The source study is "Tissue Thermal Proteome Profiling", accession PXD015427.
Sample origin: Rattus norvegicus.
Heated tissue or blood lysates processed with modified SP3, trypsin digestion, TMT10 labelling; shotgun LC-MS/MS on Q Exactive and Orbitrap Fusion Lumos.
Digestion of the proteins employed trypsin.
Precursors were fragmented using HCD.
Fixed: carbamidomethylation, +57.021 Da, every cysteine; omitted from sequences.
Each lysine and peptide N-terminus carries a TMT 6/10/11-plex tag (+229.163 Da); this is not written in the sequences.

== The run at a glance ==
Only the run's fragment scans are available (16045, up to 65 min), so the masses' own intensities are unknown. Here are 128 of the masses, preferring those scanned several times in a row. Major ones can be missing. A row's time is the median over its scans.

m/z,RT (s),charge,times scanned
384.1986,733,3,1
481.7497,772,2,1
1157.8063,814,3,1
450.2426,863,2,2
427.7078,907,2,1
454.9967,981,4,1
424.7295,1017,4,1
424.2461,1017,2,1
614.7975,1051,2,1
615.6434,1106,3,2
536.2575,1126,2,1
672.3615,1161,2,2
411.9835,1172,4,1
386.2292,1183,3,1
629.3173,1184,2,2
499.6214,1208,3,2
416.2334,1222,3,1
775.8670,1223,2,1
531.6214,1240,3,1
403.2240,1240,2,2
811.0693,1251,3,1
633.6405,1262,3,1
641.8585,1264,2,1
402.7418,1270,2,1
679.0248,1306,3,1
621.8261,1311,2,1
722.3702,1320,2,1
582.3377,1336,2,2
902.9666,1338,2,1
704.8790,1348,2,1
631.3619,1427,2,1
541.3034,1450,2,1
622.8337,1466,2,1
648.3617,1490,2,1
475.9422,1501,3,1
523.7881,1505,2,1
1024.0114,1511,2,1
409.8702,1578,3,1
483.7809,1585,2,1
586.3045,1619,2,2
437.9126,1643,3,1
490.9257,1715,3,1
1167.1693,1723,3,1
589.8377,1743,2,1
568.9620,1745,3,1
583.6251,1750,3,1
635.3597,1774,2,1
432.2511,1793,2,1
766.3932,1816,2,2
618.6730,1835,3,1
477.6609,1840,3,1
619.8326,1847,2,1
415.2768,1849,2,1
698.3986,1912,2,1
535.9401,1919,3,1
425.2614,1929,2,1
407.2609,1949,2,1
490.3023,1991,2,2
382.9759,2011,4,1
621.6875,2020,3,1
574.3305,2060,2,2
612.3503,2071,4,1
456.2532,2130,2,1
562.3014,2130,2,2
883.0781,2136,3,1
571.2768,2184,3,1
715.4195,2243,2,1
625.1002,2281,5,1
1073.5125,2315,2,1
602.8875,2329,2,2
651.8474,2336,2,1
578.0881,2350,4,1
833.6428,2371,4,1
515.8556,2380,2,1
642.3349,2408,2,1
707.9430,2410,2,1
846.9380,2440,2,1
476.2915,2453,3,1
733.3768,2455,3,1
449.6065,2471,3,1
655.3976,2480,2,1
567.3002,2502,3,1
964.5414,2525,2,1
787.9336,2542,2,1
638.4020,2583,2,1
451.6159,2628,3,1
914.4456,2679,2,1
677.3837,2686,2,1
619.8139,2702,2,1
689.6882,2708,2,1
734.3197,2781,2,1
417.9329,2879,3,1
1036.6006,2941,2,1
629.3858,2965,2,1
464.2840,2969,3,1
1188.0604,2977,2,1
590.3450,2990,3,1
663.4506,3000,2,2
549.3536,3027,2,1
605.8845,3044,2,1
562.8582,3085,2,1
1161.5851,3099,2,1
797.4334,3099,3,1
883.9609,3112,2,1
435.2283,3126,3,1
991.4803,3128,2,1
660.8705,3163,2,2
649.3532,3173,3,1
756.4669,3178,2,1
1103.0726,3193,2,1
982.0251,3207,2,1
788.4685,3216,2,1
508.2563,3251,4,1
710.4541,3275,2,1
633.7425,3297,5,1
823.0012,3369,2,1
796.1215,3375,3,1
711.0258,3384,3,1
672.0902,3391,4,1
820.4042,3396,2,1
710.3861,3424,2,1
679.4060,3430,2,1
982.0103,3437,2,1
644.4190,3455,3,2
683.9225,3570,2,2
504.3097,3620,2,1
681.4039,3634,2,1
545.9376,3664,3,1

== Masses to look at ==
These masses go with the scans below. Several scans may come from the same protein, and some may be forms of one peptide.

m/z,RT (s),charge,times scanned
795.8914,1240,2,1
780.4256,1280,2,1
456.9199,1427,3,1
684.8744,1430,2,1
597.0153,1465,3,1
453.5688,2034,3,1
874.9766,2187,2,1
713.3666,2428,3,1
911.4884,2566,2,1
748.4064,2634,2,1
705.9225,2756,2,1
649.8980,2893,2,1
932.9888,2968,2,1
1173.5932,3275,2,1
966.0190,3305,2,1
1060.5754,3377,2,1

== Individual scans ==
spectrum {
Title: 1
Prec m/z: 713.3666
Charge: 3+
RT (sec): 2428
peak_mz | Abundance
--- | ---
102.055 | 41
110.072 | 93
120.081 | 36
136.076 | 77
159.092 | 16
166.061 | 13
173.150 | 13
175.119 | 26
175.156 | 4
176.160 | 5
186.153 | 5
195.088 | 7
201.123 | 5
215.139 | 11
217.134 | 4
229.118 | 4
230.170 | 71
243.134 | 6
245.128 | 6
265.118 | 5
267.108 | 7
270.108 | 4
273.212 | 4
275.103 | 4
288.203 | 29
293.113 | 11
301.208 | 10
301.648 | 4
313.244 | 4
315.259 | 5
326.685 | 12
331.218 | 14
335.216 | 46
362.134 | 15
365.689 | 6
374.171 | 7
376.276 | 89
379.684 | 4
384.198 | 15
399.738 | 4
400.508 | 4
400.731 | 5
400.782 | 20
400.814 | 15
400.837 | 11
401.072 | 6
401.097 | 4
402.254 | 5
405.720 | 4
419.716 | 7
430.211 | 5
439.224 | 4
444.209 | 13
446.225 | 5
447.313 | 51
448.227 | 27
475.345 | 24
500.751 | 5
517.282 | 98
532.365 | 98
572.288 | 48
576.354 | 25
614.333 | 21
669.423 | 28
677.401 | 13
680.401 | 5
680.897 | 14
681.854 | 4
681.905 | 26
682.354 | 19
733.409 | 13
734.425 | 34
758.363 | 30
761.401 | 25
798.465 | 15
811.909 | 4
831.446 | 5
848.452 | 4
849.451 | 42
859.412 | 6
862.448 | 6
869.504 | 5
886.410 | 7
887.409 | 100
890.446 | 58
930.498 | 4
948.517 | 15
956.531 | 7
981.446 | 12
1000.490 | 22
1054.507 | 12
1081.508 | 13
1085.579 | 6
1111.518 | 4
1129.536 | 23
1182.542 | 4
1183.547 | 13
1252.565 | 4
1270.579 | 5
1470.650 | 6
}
Peptide: ATDPFEYESAEHGVK, firm, 99%
Source protein: Interferon activated gene 204 (Mnda, Q5U2R8)
Fragment matches:
ion	m/z
imm(E)	102.055
imm(H)	110.072
imm(F)	120.081
imm(Y)	136.076
internal-HG	195.088
internal-PF-CO	217.134
whole tag	230.170
internal-PF	245.128
internal-EY-CO	265.118
internal-EH	267.108
a1	273.212
internal-EY-H2O	275.103
internal-EY	293.113
b1	301.208
y4^2	335.216
internal-PFE	374.171
y1	376.276
y5^2	399.738
b2	402.254
y2	475.345
b3	517.282
y3	532.365
b4	614.333
y4	669.423
a5	733.409
b5	761.401
y5	798.465
a6	862.448
y6	869.504
b6	890.446
y7	956.531
y8	1085.579
b8	1182.542

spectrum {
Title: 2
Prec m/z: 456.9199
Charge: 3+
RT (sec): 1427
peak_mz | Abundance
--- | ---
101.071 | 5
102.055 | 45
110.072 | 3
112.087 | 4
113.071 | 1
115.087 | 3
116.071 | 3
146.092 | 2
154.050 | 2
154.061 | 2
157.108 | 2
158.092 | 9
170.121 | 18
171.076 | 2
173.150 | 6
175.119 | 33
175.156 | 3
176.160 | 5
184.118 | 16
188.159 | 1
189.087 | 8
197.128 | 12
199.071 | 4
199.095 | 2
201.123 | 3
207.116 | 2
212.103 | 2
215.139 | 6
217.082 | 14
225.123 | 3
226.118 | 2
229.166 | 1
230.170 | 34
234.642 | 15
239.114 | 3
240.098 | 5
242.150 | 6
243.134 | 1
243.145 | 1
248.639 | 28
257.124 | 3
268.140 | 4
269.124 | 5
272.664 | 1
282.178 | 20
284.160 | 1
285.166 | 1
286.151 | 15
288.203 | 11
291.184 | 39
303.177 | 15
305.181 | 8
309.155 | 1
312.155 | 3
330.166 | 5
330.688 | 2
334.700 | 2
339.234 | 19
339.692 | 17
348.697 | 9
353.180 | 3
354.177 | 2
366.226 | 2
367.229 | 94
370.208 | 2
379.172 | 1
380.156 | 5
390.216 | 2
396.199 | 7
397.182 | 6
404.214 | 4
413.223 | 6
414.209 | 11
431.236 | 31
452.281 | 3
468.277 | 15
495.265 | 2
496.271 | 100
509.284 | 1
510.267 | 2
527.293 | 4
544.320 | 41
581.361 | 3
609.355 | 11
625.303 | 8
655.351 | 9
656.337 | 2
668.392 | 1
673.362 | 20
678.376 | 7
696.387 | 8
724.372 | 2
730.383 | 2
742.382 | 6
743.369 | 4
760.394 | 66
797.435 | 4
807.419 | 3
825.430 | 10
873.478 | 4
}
Peptide: HEISELQQR, firm, 99%
Source protein: TATA element modulatory factor 1 (Tmf1, A0A0G2JZ48)
Fragment matches:
ion	m/z
imm(Q)	101.071
imm(E)	102.055
imm(H)	110.072
imm(R-NH3)	112.087
y1-H2O	157.108
y1-NH3	158.092
y1	175.119
b1^2	184.118
internal-SE-CO	189.087
internal-SE-H2O	199.071
internal-IS	201.123
internal-EI-CO	215.139
internal-SE	217.082
internal-EI-H2O	225.123
whole tag	230.170
internal-LQ	242.150
internal-EI	243.134
b2^2	248.639
internal-QQ	257.124
y4^2	272.664
y2-H2O	285.166
y2-NH3	286.151
y2	303.177
b3^2	305.181
internal-EIS-H2O	312.155
internal-EIS	330.166
a1	339.234
b4-H2O^2	339.692
b4^2	348.697
b1	367.229
internal-LQQ	370.208
b5-H2O^2	404.214
b5^2	413.223
y3-NH3	414.209
y3	431.236
a2	468.277
b2	496.271
y4-NH3	527.293
y4	544.320
a3	581.361
b3	609.355
y5-H2O	655.351
y5-NH3	656.337
a4	668.392
y5	673.362
b4-H2O	678.376
b4	696.387
y6-H2O	742.382
y6-NH3	743.369
y6	760.394
a5	797.435
b5-H2O	807.419
b5	825.430
y7	873.478

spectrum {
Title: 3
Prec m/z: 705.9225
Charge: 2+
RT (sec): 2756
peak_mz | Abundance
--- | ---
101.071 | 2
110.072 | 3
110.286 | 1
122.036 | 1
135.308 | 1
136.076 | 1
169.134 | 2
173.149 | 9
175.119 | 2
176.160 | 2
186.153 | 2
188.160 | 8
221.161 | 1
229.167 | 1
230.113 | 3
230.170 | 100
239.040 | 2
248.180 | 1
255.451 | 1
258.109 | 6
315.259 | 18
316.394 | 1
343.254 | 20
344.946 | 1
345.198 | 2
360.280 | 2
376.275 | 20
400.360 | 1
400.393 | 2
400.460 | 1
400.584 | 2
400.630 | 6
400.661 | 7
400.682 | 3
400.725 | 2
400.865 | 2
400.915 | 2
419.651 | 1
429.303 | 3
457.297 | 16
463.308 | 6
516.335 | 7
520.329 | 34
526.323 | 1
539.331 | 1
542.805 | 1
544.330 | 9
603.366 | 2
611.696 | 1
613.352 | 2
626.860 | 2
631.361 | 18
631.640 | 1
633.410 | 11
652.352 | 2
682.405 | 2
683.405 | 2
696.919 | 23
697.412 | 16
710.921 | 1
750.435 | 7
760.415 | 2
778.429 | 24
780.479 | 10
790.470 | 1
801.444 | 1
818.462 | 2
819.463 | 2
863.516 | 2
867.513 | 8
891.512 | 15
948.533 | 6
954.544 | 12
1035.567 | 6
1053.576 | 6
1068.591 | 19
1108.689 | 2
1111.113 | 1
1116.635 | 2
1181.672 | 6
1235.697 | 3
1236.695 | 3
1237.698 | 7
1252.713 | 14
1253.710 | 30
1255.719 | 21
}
Peptide: LNSSFIGSK, firm, 99%
Source protein: Lipoyl amidotransferase LIPT1, mitochondrial (Lipt1, A0A8I5ZRJ8)
Fragment matches:
ion	m/z
whole tag	230.170
a1	315.259
b1	343.254
y1	376.275
a2	429.303
b2	457.297
y2	463.308
a3	516.335
y3	520.329
b3-H2O	526.323
b3	544.330
a4	603.366
b4-H2O	613.352
b4	631.361
y4	633.410
precursor-H2O^2	696.919
precursor-NH3^2	697.412
a5	750.435
b5-H2O	760.415
b5	778.429
y5	780.479
a6	863.516
y6	867.513
b6	891.512
b7	948.533
y7	954.544
b8	1035.567
y8	1068.591

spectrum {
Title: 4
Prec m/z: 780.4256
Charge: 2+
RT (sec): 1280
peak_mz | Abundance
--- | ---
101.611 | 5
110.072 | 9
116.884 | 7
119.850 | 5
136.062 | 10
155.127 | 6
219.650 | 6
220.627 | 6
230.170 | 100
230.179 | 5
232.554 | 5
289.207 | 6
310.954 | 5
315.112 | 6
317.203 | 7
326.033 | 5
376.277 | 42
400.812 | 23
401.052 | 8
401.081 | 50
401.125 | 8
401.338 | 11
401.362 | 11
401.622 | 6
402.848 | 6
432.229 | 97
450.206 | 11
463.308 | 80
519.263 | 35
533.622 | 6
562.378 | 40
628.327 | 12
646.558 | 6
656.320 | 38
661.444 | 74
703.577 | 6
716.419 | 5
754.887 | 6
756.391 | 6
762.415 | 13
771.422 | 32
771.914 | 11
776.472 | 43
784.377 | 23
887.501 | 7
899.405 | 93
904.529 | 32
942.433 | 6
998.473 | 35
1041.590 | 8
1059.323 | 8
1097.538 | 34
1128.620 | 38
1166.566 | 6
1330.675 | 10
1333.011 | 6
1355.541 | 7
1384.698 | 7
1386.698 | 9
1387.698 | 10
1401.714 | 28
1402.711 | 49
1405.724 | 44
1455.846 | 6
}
Peptide: SDSHQDVVSK, firm, 99%
Source protein: WASH complex subunit 2 (Washc2, Q80X08)
Fragment matches:
ion	m/z
imm(H)	110.072
whole tag	230.170
a1	289.207
b1	317.203
y1	376.277
b2	432.229
b6^2	450.206
y2	463.308
b3	519.263
y3	562.378
a4	628.327
b4	656.320
y4	661.444
precursor-H2O^2	771.422
precursor-NH3^2	771.914
y5	776.472
b5	784.377
y6-NH3	887.501
b6	899.405
y6	904.529
b7	998.473
y7	1041.590
b8	1097.538
y8	1128.620
b9-H2O	1166.566

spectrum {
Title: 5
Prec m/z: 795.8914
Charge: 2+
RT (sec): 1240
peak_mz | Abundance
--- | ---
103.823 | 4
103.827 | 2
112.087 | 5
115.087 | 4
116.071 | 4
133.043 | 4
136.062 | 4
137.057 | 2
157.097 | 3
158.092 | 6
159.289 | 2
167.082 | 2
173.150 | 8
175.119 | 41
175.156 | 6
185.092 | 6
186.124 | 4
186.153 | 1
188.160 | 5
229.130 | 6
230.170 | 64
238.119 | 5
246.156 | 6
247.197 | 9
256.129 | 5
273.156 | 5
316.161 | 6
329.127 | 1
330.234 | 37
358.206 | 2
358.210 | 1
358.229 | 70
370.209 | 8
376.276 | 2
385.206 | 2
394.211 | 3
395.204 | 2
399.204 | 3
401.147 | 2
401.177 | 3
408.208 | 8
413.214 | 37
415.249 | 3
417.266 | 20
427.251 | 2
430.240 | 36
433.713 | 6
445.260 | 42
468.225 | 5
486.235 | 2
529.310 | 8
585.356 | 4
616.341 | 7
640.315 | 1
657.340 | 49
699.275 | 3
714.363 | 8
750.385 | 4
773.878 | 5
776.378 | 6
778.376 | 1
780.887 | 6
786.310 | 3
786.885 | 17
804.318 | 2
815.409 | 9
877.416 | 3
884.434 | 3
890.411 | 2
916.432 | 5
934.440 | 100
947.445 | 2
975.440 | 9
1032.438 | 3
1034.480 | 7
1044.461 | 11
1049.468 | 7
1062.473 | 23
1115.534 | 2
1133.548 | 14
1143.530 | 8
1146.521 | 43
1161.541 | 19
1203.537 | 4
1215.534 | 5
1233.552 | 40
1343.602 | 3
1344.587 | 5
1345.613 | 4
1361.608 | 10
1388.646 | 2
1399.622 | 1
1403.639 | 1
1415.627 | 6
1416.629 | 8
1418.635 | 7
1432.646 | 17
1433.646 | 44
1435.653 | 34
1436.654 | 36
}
Peptide: QSPDGTCSVPSAR, firm, 99%
Source protein: Leucyl-cystinyl aminopeptidase (Lnpep, P97629)
Fragment matches:
ion	m/z
imm(R-NH3)	112.087
imm(C(cam))	133.043
internal-SP-CO	157.097
y1-NH3	158.092
internal-SP-H2O	167.082
y1	175.119
internal-SP	185.092
y2-NH3	229.130
whole tag	230.170
internal-PSA-H2O	238.119
y2	246.156
internal-PSA	256.129
y3-NH3	316.161
a1	330.234
b1	358.229
y4-NH3	413.214
a2	417.266
b2-H2O	427.251
y4	430.240
b2	445.260
y5	529.310
y6	616.341
b4-NH3	640.315
b4	657.340
b5	714.363
y7	776.378
precursor-H2O^2	786.885
b6	815.409
y8	877.416
y9-H2O	916.432
y9	934.440
a7	947.445
b7	975.440
y10-NH3	1032.438
a8	1034.480
b8-H2O	1044.461
y10	1049.468
b8	1062.473
a9	1133.548
b9-H2O	1143.530
y11	1146.521
b9	1161.541
y12-H2O	1215.534
y12	1233.552
b11	1345.613

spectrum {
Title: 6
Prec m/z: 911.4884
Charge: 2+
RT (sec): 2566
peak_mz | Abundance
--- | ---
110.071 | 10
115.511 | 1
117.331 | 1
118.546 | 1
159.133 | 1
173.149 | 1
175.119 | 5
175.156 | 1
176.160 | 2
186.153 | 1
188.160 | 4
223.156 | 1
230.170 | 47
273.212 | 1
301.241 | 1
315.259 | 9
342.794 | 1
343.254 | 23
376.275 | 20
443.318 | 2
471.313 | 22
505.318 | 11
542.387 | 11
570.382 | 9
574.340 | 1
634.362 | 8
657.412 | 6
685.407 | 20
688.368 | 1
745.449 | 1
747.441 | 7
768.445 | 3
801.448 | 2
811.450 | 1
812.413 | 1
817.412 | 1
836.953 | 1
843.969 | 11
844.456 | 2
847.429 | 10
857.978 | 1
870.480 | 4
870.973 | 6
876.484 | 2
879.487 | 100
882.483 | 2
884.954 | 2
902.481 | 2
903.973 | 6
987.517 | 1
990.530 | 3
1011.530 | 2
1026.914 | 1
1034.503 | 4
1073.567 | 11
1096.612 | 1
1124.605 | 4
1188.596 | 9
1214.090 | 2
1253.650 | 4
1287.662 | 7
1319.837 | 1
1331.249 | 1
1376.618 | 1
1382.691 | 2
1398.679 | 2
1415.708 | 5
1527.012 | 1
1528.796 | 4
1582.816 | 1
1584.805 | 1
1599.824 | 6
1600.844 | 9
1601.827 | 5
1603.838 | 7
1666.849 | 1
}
Peptide: LQVDM(+15.99)NELEEK, firm, 99%
Source protein: TATA element modulatory factor 1 (Tmf1, A0A0G2JZ48)
Fragment matches:
ion	m/z
whole tag	230.170
a1	315.259
b1	343.254
y1	376.275
a2	443.318
b2	471.313
y2	505.318
a3	542.387
b3	570.382
y3	634.362
a4	657.412
b4	685.407
y4	747.441
b5-CH4SO	768.445
y5	876.484
precursor-CH4SO^2	879.487
b6-CH4SO	882.483
precursor-H2O^2	902.481
y6	990.530
b7-CH4SO	1011.530
y7-CH4SO	1073.567
y8-CH4SO	1188.596
b9-CH4SO	1253.650
y9-CH4SO	1287.662
b10-CH4SO	1382.691

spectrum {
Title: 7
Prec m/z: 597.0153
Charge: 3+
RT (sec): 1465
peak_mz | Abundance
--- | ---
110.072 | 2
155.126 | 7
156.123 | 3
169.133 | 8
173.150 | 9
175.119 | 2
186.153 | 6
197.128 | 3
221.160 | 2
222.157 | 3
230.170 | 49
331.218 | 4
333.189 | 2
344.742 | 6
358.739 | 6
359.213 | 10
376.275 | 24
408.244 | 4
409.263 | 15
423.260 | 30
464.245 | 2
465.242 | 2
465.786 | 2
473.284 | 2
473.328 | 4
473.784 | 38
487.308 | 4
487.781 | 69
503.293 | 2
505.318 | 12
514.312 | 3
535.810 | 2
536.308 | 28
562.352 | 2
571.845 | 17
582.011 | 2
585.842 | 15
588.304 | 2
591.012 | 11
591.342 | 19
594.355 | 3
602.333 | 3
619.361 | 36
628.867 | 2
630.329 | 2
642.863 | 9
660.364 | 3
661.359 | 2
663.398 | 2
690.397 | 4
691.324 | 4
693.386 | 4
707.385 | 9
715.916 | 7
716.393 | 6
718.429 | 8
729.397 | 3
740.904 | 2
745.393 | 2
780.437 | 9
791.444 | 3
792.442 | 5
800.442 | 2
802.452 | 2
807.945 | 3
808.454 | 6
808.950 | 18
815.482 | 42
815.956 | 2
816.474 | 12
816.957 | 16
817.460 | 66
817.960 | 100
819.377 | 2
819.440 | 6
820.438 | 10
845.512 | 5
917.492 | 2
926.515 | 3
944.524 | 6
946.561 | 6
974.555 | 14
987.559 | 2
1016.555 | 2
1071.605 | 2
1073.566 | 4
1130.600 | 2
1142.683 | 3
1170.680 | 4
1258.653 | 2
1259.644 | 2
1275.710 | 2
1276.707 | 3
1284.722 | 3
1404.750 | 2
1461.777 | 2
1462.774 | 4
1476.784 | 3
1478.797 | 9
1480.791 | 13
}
Peptide: EKEEPVNEK, firm, 99%
Source protein: AFG3 like matrix AAA peptidase subunit 2 (Afg3l2, F1LN92)
Fragment matches:
ion	m/z
internal-PV-CO	169.133
internal-PV	197.128
whole tag	230.170
a1	331.218
b2^2	358.739
b1	359.213
y1	376.275
y5^2	408.244
b3^2	423.260
y2-H2O	487.308
b4^2	487.781
y2	505.318
b5^2	536.308
b6^2	585.842
precursor-H2O^3	591.012
precursor-NH3^3	591.342
y3-NH3	602.333
y3	619.361
b7^2	642.863
b8^2	707.385
y8^2	715.916
y4	718.429
y5	815.482
b3	845.512
y6-H2O	926.515
y6	944.524
a4	946.561
b4	974.555
b5	1071.605
y7	1073.566
a6	1142.683
b6	1170.680
b7	1284.722

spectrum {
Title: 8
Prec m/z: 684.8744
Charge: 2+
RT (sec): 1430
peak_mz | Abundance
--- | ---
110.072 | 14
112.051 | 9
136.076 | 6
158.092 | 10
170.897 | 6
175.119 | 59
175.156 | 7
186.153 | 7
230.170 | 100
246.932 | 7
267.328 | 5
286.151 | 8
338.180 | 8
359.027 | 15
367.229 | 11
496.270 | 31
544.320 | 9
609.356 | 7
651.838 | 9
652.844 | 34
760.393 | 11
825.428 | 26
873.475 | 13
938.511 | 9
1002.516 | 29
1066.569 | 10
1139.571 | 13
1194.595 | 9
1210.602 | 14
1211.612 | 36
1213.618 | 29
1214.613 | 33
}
Same neutral mass as scan 2, in a different charge state and at about the same time. The peaks in common include scan 2's b1, b2, b3, b5, y1, y4, y6 and y7.
Peptide: HEISELQQR, firm, 99%
Source protein: TATA element modulatory factor 1 (Tmf1, A0A0G2JZ48)
Fragment matches:
ion	m/z
imm(H)	110.072
y1-NH3	158.092
y1	175.119
whole tag	230.170
y2-NH3	286.151
b1	367.229
b2	496.270
y4	544.320
b3	609.356
y6	760.393
b5	825.428
y7	873.475
b6	938.511
y8	1002.516
b7	1066.569

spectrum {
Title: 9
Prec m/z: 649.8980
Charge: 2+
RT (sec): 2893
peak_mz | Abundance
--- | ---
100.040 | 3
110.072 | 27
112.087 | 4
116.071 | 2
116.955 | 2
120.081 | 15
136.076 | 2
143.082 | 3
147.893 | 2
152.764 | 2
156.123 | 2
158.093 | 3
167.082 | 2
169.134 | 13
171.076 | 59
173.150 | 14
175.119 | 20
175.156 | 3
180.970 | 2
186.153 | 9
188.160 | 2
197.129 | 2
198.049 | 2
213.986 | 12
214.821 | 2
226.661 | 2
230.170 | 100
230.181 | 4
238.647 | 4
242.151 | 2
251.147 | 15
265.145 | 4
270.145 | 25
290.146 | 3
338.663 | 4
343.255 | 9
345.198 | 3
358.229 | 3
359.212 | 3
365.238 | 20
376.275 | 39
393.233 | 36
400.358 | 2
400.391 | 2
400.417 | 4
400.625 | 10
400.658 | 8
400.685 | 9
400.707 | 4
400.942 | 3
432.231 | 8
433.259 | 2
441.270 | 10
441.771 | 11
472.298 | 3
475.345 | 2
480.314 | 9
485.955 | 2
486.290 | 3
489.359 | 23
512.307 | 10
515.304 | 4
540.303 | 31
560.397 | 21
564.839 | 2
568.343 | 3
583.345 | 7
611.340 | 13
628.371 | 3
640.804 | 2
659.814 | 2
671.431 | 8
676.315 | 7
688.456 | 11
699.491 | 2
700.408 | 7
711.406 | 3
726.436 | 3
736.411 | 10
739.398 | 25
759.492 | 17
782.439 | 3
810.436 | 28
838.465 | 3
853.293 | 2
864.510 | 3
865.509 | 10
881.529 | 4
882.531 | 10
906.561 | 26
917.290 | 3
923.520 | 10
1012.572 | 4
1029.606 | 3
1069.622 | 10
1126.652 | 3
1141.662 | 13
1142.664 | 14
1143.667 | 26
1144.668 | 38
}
Peptide: YFAQALK, firm, 99%
Source protein: ER membrane protein complex subunit 2 (Emc2, B0BNG0)
Fragment matches:
ion	m/z
imm(F)	120.081
imm(Y)	136.076
whole tag	230.170
a1	365.238
y1	376.275
b1	393.233
y2	489.359
a2	512.307
b2	540.303
y3	560.397
a3	583.345
b3	611.340
y4-NH3	671.431
y4	688.456
a4	711.406
b4	739.398
y5	759.492
a5	782.439
b5	810.436
y6	906.561
b6	923.520

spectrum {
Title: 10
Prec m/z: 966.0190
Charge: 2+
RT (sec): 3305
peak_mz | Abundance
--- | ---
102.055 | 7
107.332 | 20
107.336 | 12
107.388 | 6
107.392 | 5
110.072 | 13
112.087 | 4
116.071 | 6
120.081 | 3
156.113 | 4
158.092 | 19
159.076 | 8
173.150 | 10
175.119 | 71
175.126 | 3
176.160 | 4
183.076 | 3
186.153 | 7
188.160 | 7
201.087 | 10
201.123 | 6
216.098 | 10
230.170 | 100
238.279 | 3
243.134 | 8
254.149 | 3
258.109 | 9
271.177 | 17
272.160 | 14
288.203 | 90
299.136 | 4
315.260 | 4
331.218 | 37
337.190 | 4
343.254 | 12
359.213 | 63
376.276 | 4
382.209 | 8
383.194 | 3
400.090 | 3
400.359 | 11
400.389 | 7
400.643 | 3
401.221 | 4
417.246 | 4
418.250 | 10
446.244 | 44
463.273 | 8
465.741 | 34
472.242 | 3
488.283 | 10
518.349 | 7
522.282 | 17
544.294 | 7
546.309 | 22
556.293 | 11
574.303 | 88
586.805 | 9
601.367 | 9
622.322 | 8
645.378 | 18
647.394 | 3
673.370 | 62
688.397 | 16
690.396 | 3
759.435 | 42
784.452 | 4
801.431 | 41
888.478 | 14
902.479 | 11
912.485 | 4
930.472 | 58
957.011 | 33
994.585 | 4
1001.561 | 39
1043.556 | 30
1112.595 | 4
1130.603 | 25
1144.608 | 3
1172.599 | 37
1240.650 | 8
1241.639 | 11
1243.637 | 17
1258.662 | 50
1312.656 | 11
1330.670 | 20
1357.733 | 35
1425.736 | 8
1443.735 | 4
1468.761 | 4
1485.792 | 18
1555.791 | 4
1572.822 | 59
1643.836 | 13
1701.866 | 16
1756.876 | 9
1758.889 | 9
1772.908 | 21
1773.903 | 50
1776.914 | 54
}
Peptide: ESQVQELEASLAELR, firm, 99%
Source protein: Golgin subfamily A member 2 (Golga2, Q62839)
Fragment matches:
ion	m/z
imm(E)	102.055
imm(R-NH3)	112.087
y1-NH3	158.092
internal-AS	159.076
y1	175.119
internal-EA-H2O	183.076
internal-EA	201.087
internal-SL	201.123
internal-SQ	216.098
whole tag	230.170
internal-EL	243.134
internal-ASL-H2O	254.149
internal-QE	258.109
y2-NH3	271.177
internal-ASL	272.160
y2	288.203
a1	331.218
b1	359.213
y3	417.246
a2	418.250
b2	446.244
y4	488.283
a3	546.309
b3-H2O	556.293
b3	574.303
y5	601.367
a4	645.378
b4	673.370
y6	688.397
y7	759.435
b5	801.431
y8	888.478
a6	902.479
b6	930.472
precursor-H2O^2	957.011
y9	1001.561
b7	1043.556
y10-H2O	1112.595
y10	1130.603
a8	1144.608
b8	1172.599
y11-H2O	1240.650
y11-NH3	1241.639
b9	1243.637
y11	1258.662
b10-H2O	1312.656
b10	1330.670
y12	1357.733
b11-H2O	1425.736
y13-NH3	1468.761
y13	1485.792
y14-NH3	1555.791
y14	1572.822
b13	1643.836

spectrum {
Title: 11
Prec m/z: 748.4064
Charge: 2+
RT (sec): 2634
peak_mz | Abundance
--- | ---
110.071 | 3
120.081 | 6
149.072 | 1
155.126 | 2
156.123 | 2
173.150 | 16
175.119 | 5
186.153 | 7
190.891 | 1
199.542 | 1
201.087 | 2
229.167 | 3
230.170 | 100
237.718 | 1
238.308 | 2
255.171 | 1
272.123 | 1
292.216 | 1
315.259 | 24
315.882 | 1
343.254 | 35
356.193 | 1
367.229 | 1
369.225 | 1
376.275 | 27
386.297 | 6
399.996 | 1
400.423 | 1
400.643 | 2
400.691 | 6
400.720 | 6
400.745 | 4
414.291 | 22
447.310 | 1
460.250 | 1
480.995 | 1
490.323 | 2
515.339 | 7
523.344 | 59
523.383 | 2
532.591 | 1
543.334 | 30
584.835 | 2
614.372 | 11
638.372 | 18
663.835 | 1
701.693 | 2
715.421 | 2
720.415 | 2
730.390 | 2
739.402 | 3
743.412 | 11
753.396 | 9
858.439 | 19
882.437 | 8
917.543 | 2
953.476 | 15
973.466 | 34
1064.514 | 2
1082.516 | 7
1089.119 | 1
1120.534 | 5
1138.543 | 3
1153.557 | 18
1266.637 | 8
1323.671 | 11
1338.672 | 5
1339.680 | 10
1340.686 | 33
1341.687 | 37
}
Peptide: LAEAEDDFK, firm, 99%
Source protein: DnaJ homolog subfamily C member 3 (Dnajc3, Q9R0T3)
Fragment matches:
ion	m/z
imm(F)	120.081
internal-AE	201.087
whole tag	230.170
internal-AEA	272.123
a1	315.259
b1	343.254
y1	376.275
a2	386.297
b2	414.291
a3	515.339
y2	523.344
b3	543.334
b4	614.372
y3	638.372
a5	715.421
precursor-H2O^2	739.402
b5	743.412
y4	753.396
b6	858.439
y5	882.437
y6	953.476
b7	973.466
y7-H2O	1064.514
y7	1082.516
b8	1120.534
y8	1153.557

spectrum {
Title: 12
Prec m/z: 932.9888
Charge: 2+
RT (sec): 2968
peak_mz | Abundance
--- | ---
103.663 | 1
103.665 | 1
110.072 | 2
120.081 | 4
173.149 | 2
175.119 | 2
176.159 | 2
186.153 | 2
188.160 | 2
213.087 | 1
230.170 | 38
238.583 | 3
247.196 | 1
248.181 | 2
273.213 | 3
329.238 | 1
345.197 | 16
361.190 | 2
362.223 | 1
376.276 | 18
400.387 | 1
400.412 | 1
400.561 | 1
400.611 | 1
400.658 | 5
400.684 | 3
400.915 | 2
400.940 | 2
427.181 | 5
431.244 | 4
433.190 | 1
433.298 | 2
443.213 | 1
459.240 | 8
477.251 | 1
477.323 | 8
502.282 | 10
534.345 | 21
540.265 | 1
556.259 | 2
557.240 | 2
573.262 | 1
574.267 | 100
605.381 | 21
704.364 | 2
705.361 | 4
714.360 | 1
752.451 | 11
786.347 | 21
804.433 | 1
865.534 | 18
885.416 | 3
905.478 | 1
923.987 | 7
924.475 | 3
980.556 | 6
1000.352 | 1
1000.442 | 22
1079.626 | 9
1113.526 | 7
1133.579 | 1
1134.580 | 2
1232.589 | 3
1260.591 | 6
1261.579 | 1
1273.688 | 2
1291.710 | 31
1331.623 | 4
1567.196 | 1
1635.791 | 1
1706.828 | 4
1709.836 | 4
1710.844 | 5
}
Peptide: DNDPDVDLFAGTK, firm, 99%
Source protein: WASH complex subunit 2 (Washc2, Q80X08)
Fragment matches:
ion	m/z
imm(F)	120.081
internal-DP	213.087
whole tag	230.170
b1	345.197
y1	376.276
internal-DPDV	427.181
a2	431.244
internal-DVDL	443.213
b2	459.240
y2	477.323
y3	534.345
internal-PDVDL	540.265
b3-H2O	556.259
b3-NH3	557.240
b3	574.267
y4	605.381
y5	752.451
b5	786.347
y6	865.534
b6	885.416
precursor-H2O^2	923.987
precursor-NH3^2	924.475
y7	980.556
b7	1000.442
y8	1079.626
b8	1113.526
b9	1260.591
y10-H2O	1273.688
y10	1291.710
b10	1331.623

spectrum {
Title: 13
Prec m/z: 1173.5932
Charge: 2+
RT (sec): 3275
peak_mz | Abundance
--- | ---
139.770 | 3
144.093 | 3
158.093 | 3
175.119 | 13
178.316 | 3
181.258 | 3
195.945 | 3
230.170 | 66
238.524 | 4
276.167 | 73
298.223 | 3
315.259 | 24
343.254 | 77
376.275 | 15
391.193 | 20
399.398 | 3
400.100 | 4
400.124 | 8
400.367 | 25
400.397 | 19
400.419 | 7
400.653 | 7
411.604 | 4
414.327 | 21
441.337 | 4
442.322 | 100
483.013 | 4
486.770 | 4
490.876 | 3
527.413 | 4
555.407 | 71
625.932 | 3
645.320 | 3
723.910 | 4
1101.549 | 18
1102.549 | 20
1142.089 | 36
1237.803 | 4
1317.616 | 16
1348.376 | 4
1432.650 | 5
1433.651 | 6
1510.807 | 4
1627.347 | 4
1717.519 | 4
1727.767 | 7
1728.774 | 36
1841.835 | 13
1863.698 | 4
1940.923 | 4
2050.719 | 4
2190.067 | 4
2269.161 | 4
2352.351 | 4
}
Peptide: LVLPM(+15.99)DDSEPALNSLDDTR, firm, 99%
Source protein: Sodium/hydrogen exchanger 6 (Slc9a6, D3ZJ86)
Fragment matches:
ion	m/z
y1-NH3	158.093
y1	175.119
whole tag	230.170
y2	276.167
a1	315.259
b1	343.254
y3	391.193
a2	414.327
b2	442.322
a3	527.413
b3	555.407
y10	1101.549
y10 iso1	1102.549
y12	1317.616
y13	1432.650
y13 iso1	1433.651
y16-CH4SO	1727.767

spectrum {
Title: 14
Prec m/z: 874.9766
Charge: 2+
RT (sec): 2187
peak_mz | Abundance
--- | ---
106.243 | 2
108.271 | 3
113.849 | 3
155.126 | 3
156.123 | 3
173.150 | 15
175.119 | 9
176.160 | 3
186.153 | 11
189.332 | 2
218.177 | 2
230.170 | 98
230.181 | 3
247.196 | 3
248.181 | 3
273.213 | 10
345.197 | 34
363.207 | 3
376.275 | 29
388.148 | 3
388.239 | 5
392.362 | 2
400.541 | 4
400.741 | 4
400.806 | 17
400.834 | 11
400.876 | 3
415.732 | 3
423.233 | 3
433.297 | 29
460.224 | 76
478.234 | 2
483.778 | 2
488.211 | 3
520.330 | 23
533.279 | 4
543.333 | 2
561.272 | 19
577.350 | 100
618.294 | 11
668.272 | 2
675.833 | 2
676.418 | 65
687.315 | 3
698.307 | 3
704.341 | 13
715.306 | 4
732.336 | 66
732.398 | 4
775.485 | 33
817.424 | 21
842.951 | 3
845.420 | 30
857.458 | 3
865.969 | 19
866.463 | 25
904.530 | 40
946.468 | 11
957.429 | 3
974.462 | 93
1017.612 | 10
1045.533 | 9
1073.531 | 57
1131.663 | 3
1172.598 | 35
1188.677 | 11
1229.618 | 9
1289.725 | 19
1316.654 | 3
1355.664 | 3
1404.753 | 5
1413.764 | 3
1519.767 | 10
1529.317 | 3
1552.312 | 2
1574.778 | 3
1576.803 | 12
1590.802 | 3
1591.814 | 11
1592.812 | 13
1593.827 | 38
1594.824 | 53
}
Peptide: DDTGNIEVVGSGK, firm, 99%
Source protein: Interferon activated gene 204 (Mnda, Q5U2R8)
Fragment matches:
ion	m/z
whole tag	230.170
b1	345.197
y1	376.275
internal-DTGN	388.148
y2	433.297
b2	460.224
y3	520.330
a3	533.279
b3	561.272
y4	577.350
b4	618.294
y5	676.418
a5	704.341
b5-NH3	715.306
b5	732.336
y6	775.485
a6	817.424
b6	845.420
precursor-H2O^2	865.969
precursor-NH3^2	866.463
y7	904.530
a7	946.468
b7-NH3	957.429
b7	974.462
y8	1017.612
a8	1045.533
b8	1073.531
y9	1131.663
b9	1172.598
y10	1188.677
b10	1229.618
y11	1289.725
b11	1316.654
b12-H2O	1355.664
y12	1404.753

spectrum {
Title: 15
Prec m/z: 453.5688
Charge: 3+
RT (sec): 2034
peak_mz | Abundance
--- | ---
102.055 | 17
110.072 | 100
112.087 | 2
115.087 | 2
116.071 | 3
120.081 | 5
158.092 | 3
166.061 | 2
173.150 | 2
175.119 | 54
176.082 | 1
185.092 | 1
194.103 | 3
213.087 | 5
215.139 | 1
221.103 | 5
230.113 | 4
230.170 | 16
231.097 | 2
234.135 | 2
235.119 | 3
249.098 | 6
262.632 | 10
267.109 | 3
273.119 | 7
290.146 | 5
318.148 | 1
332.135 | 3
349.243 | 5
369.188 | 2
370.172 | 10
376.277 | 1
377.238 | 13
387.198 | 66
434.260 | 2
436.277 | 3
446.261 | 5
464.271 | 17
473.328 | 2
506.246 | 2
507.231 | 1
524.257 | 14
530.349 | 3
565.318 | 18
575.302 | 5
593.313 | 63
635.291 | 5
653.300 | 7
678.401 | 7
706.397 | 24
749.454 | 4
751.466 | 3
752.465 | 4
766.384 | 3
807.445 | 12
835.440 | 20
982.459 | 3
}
Peptide: FSELEHPDR, firm, 99%
Source protein: TGF-beta receptor type-2 (Tgfbr2, P38438)
Fragment matches:
ion	m/z
imm(E)	102.055
imm(H)	110.072
imm(R-NH3)	112.087
imm(F)	120.081
y1-NH3	158.092
y1	175.119
internal-PD-CO	185.092
y3^2	194.103
internal-PD	213.087
whole tag	230.170
internal-HP	235.119
internal-EH-H2O	249.098
y4^2	262.632
internal-EH	267.109
y2-NH3	273.119
y2	290.146
y5-H2O^2	318.148
a1	349.243
y3-H2O	369.188
y3-NH3	370.172
b1	377.238
y3	387.198
a2	436.277
b2-H2O	446.261
b2	464.271
y4-H2O	506.246
y4-NH3	507.231
y4	524.257
a3	565.318
b3-H2O	575.302
b3	593.313
y5-H2O	635.291
y5	653.300
a4	678.401
b4	706.397
y6	766.384
a5	807.445
b5	835.440
y8	982.459

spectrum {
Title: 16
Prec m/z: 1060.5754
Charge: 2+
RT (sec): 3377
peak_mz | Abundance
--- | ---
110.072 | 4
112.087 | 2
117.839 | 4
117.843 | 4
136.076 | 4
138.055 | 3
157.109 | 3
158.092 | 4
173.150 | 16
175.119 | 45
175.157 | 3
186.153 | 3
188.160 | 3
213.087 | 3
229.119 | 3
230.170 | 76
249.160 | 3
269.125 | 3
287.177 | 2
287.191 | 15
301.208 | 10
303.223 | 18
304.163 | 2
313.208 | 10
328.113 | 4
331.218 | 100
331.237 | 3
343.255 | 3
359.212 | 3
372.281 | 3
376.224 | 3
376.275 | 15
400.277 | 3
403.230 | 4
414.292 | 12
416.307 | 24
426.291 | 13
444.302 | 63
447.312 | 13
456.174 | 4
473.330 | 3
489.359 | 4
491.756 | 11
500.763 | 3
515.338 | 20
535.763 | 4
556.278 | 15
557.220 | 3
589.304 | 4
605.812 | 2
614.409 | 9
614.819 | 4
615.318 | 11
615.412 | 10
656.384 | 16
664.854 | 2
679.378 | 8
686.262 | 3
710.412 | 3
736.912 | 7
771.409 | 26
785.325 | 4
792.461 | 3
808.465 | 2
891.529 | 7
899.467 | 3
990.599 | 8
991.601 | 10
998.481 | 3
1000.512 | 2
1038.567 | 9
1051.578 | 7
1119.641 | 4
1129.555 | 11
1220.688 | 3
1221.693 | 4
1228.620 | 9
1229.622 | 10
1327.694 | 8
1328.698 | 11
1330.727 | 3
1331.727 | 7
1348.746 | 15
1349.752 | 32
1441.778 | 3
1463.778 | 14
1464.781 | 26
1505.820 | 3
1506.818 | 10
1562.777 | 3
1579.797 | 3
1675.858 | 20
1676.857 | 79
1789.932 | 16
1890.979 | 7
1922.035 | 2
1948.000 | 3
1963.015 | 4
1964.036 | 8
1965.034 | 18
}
Peptide: TLPDDQTEVVIYIVER picked at isotope +1, good, 90%
Source protein: Nuclear pore complex protein Nup54 (Nup54, P70582)
Fragment matches:
ion	m/z
imm(R-NH3)	112.087
imm(Y)	136.076
y1-H2O	157.109
y1-NH3	158.092
y1	175.119
internal-PD	213.087
internal-EV	229.119
whole tag	230.170
a1	303.223
y2	304.163
internal-PDD	328.113
b1	331.218
internal-VIY	376.224
y3	403.230
a2	416.307
b2-H2O	426.291
b2	444.302
internal-PDDQ	456.174
internal-PDDQT	557.220
b4	656.384
y5	679.378
internal-PDDQTE	686.262
b5	771.409
y6	792.461
y7	891.529
b6	899.467
y8	990.599
y8 iso1	991.601
b7	1000.512
y9	1119.641
b8	1129.555
y10	1220.688
y10 iso1	1221.693
b9	1228.620
b9 iso1	1229.622
b10	1327.694
b10 iso1	1328.698
y11-H2O	1330.727
y11-NH3	1331.727
y11	1348.746
y11 iso1	1349.752
y12	1463.778
y12 iso1	1464.781
y14	1675.858
y14 iso1	1676.857

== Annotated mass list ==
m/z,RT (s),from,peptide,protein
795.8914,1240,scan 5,QSPDGTCSVPSAR,Lnpep
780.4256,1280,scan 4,SDSHQDVVSK,Washc2
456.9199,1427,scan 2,HEISELQQR,Tmf1
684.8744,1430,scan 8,HEISELQQR,Tmf1
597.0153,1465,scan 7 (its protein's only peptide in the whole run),EKEEPVNEK,Afg3l2 (rests on one peptide)
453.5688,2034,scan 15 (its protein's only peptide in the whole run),FSELEHPDR,Tgfbr2 (rests on one peptide)
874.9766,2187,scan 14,DDTGNIEVVGSGK,Mnda
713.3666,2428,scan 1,ATDPFEYESAEHGVK,Mnda
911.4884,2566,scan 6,LQVDM(+15.99)NELEEK,Tmf1
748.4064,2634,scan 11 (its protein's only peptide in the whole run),LAEAEDDFK,Dnajc3 (rests on one peptide)
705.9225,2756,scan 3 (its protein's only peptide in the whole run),LNSSFIGSK,Lipt1 (rests on one peptide)
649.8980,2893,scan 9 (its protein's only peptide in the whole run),YFAQALK,Emc2 (rests on one peptide)
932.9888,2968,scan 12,DNDPDVDLFAGTK,Washc2
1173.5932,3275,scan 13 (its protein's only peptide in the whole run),LVLPM(+15.99)DDSEPALNSLDDTR,Slc9a6 (rests on one peptide)
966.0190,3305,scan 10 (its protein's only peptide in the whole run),ESQVQELEASLAELR,Golga2 (rests on one peptide)
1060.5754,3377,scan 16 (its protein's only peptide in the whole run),TLPDDQTEVVIYIVER picked at isotope +1,Nup54 (rests on one peptide)

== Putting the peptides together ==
- Scans 1 and 14: 2 peptides of Interferon activated gene 204 (Mnda, Q5U2R8). These scans cover residues 226-240 and 352-364 of its 438 residues.
- Scans 2, 6 and 8: 2 peptides of TATA element modulatory factor 1 (Tmf1, A0A0G2JZ48). These scans cover residues 639-649 and 738-746 of its 1095 residues.
- Scans 4 and 12: 2 peptides of WASH complex subunit 2 (Washc2, Q80X08). These scans cover residues 847-859 and 1207-1216 of its 1328 residues.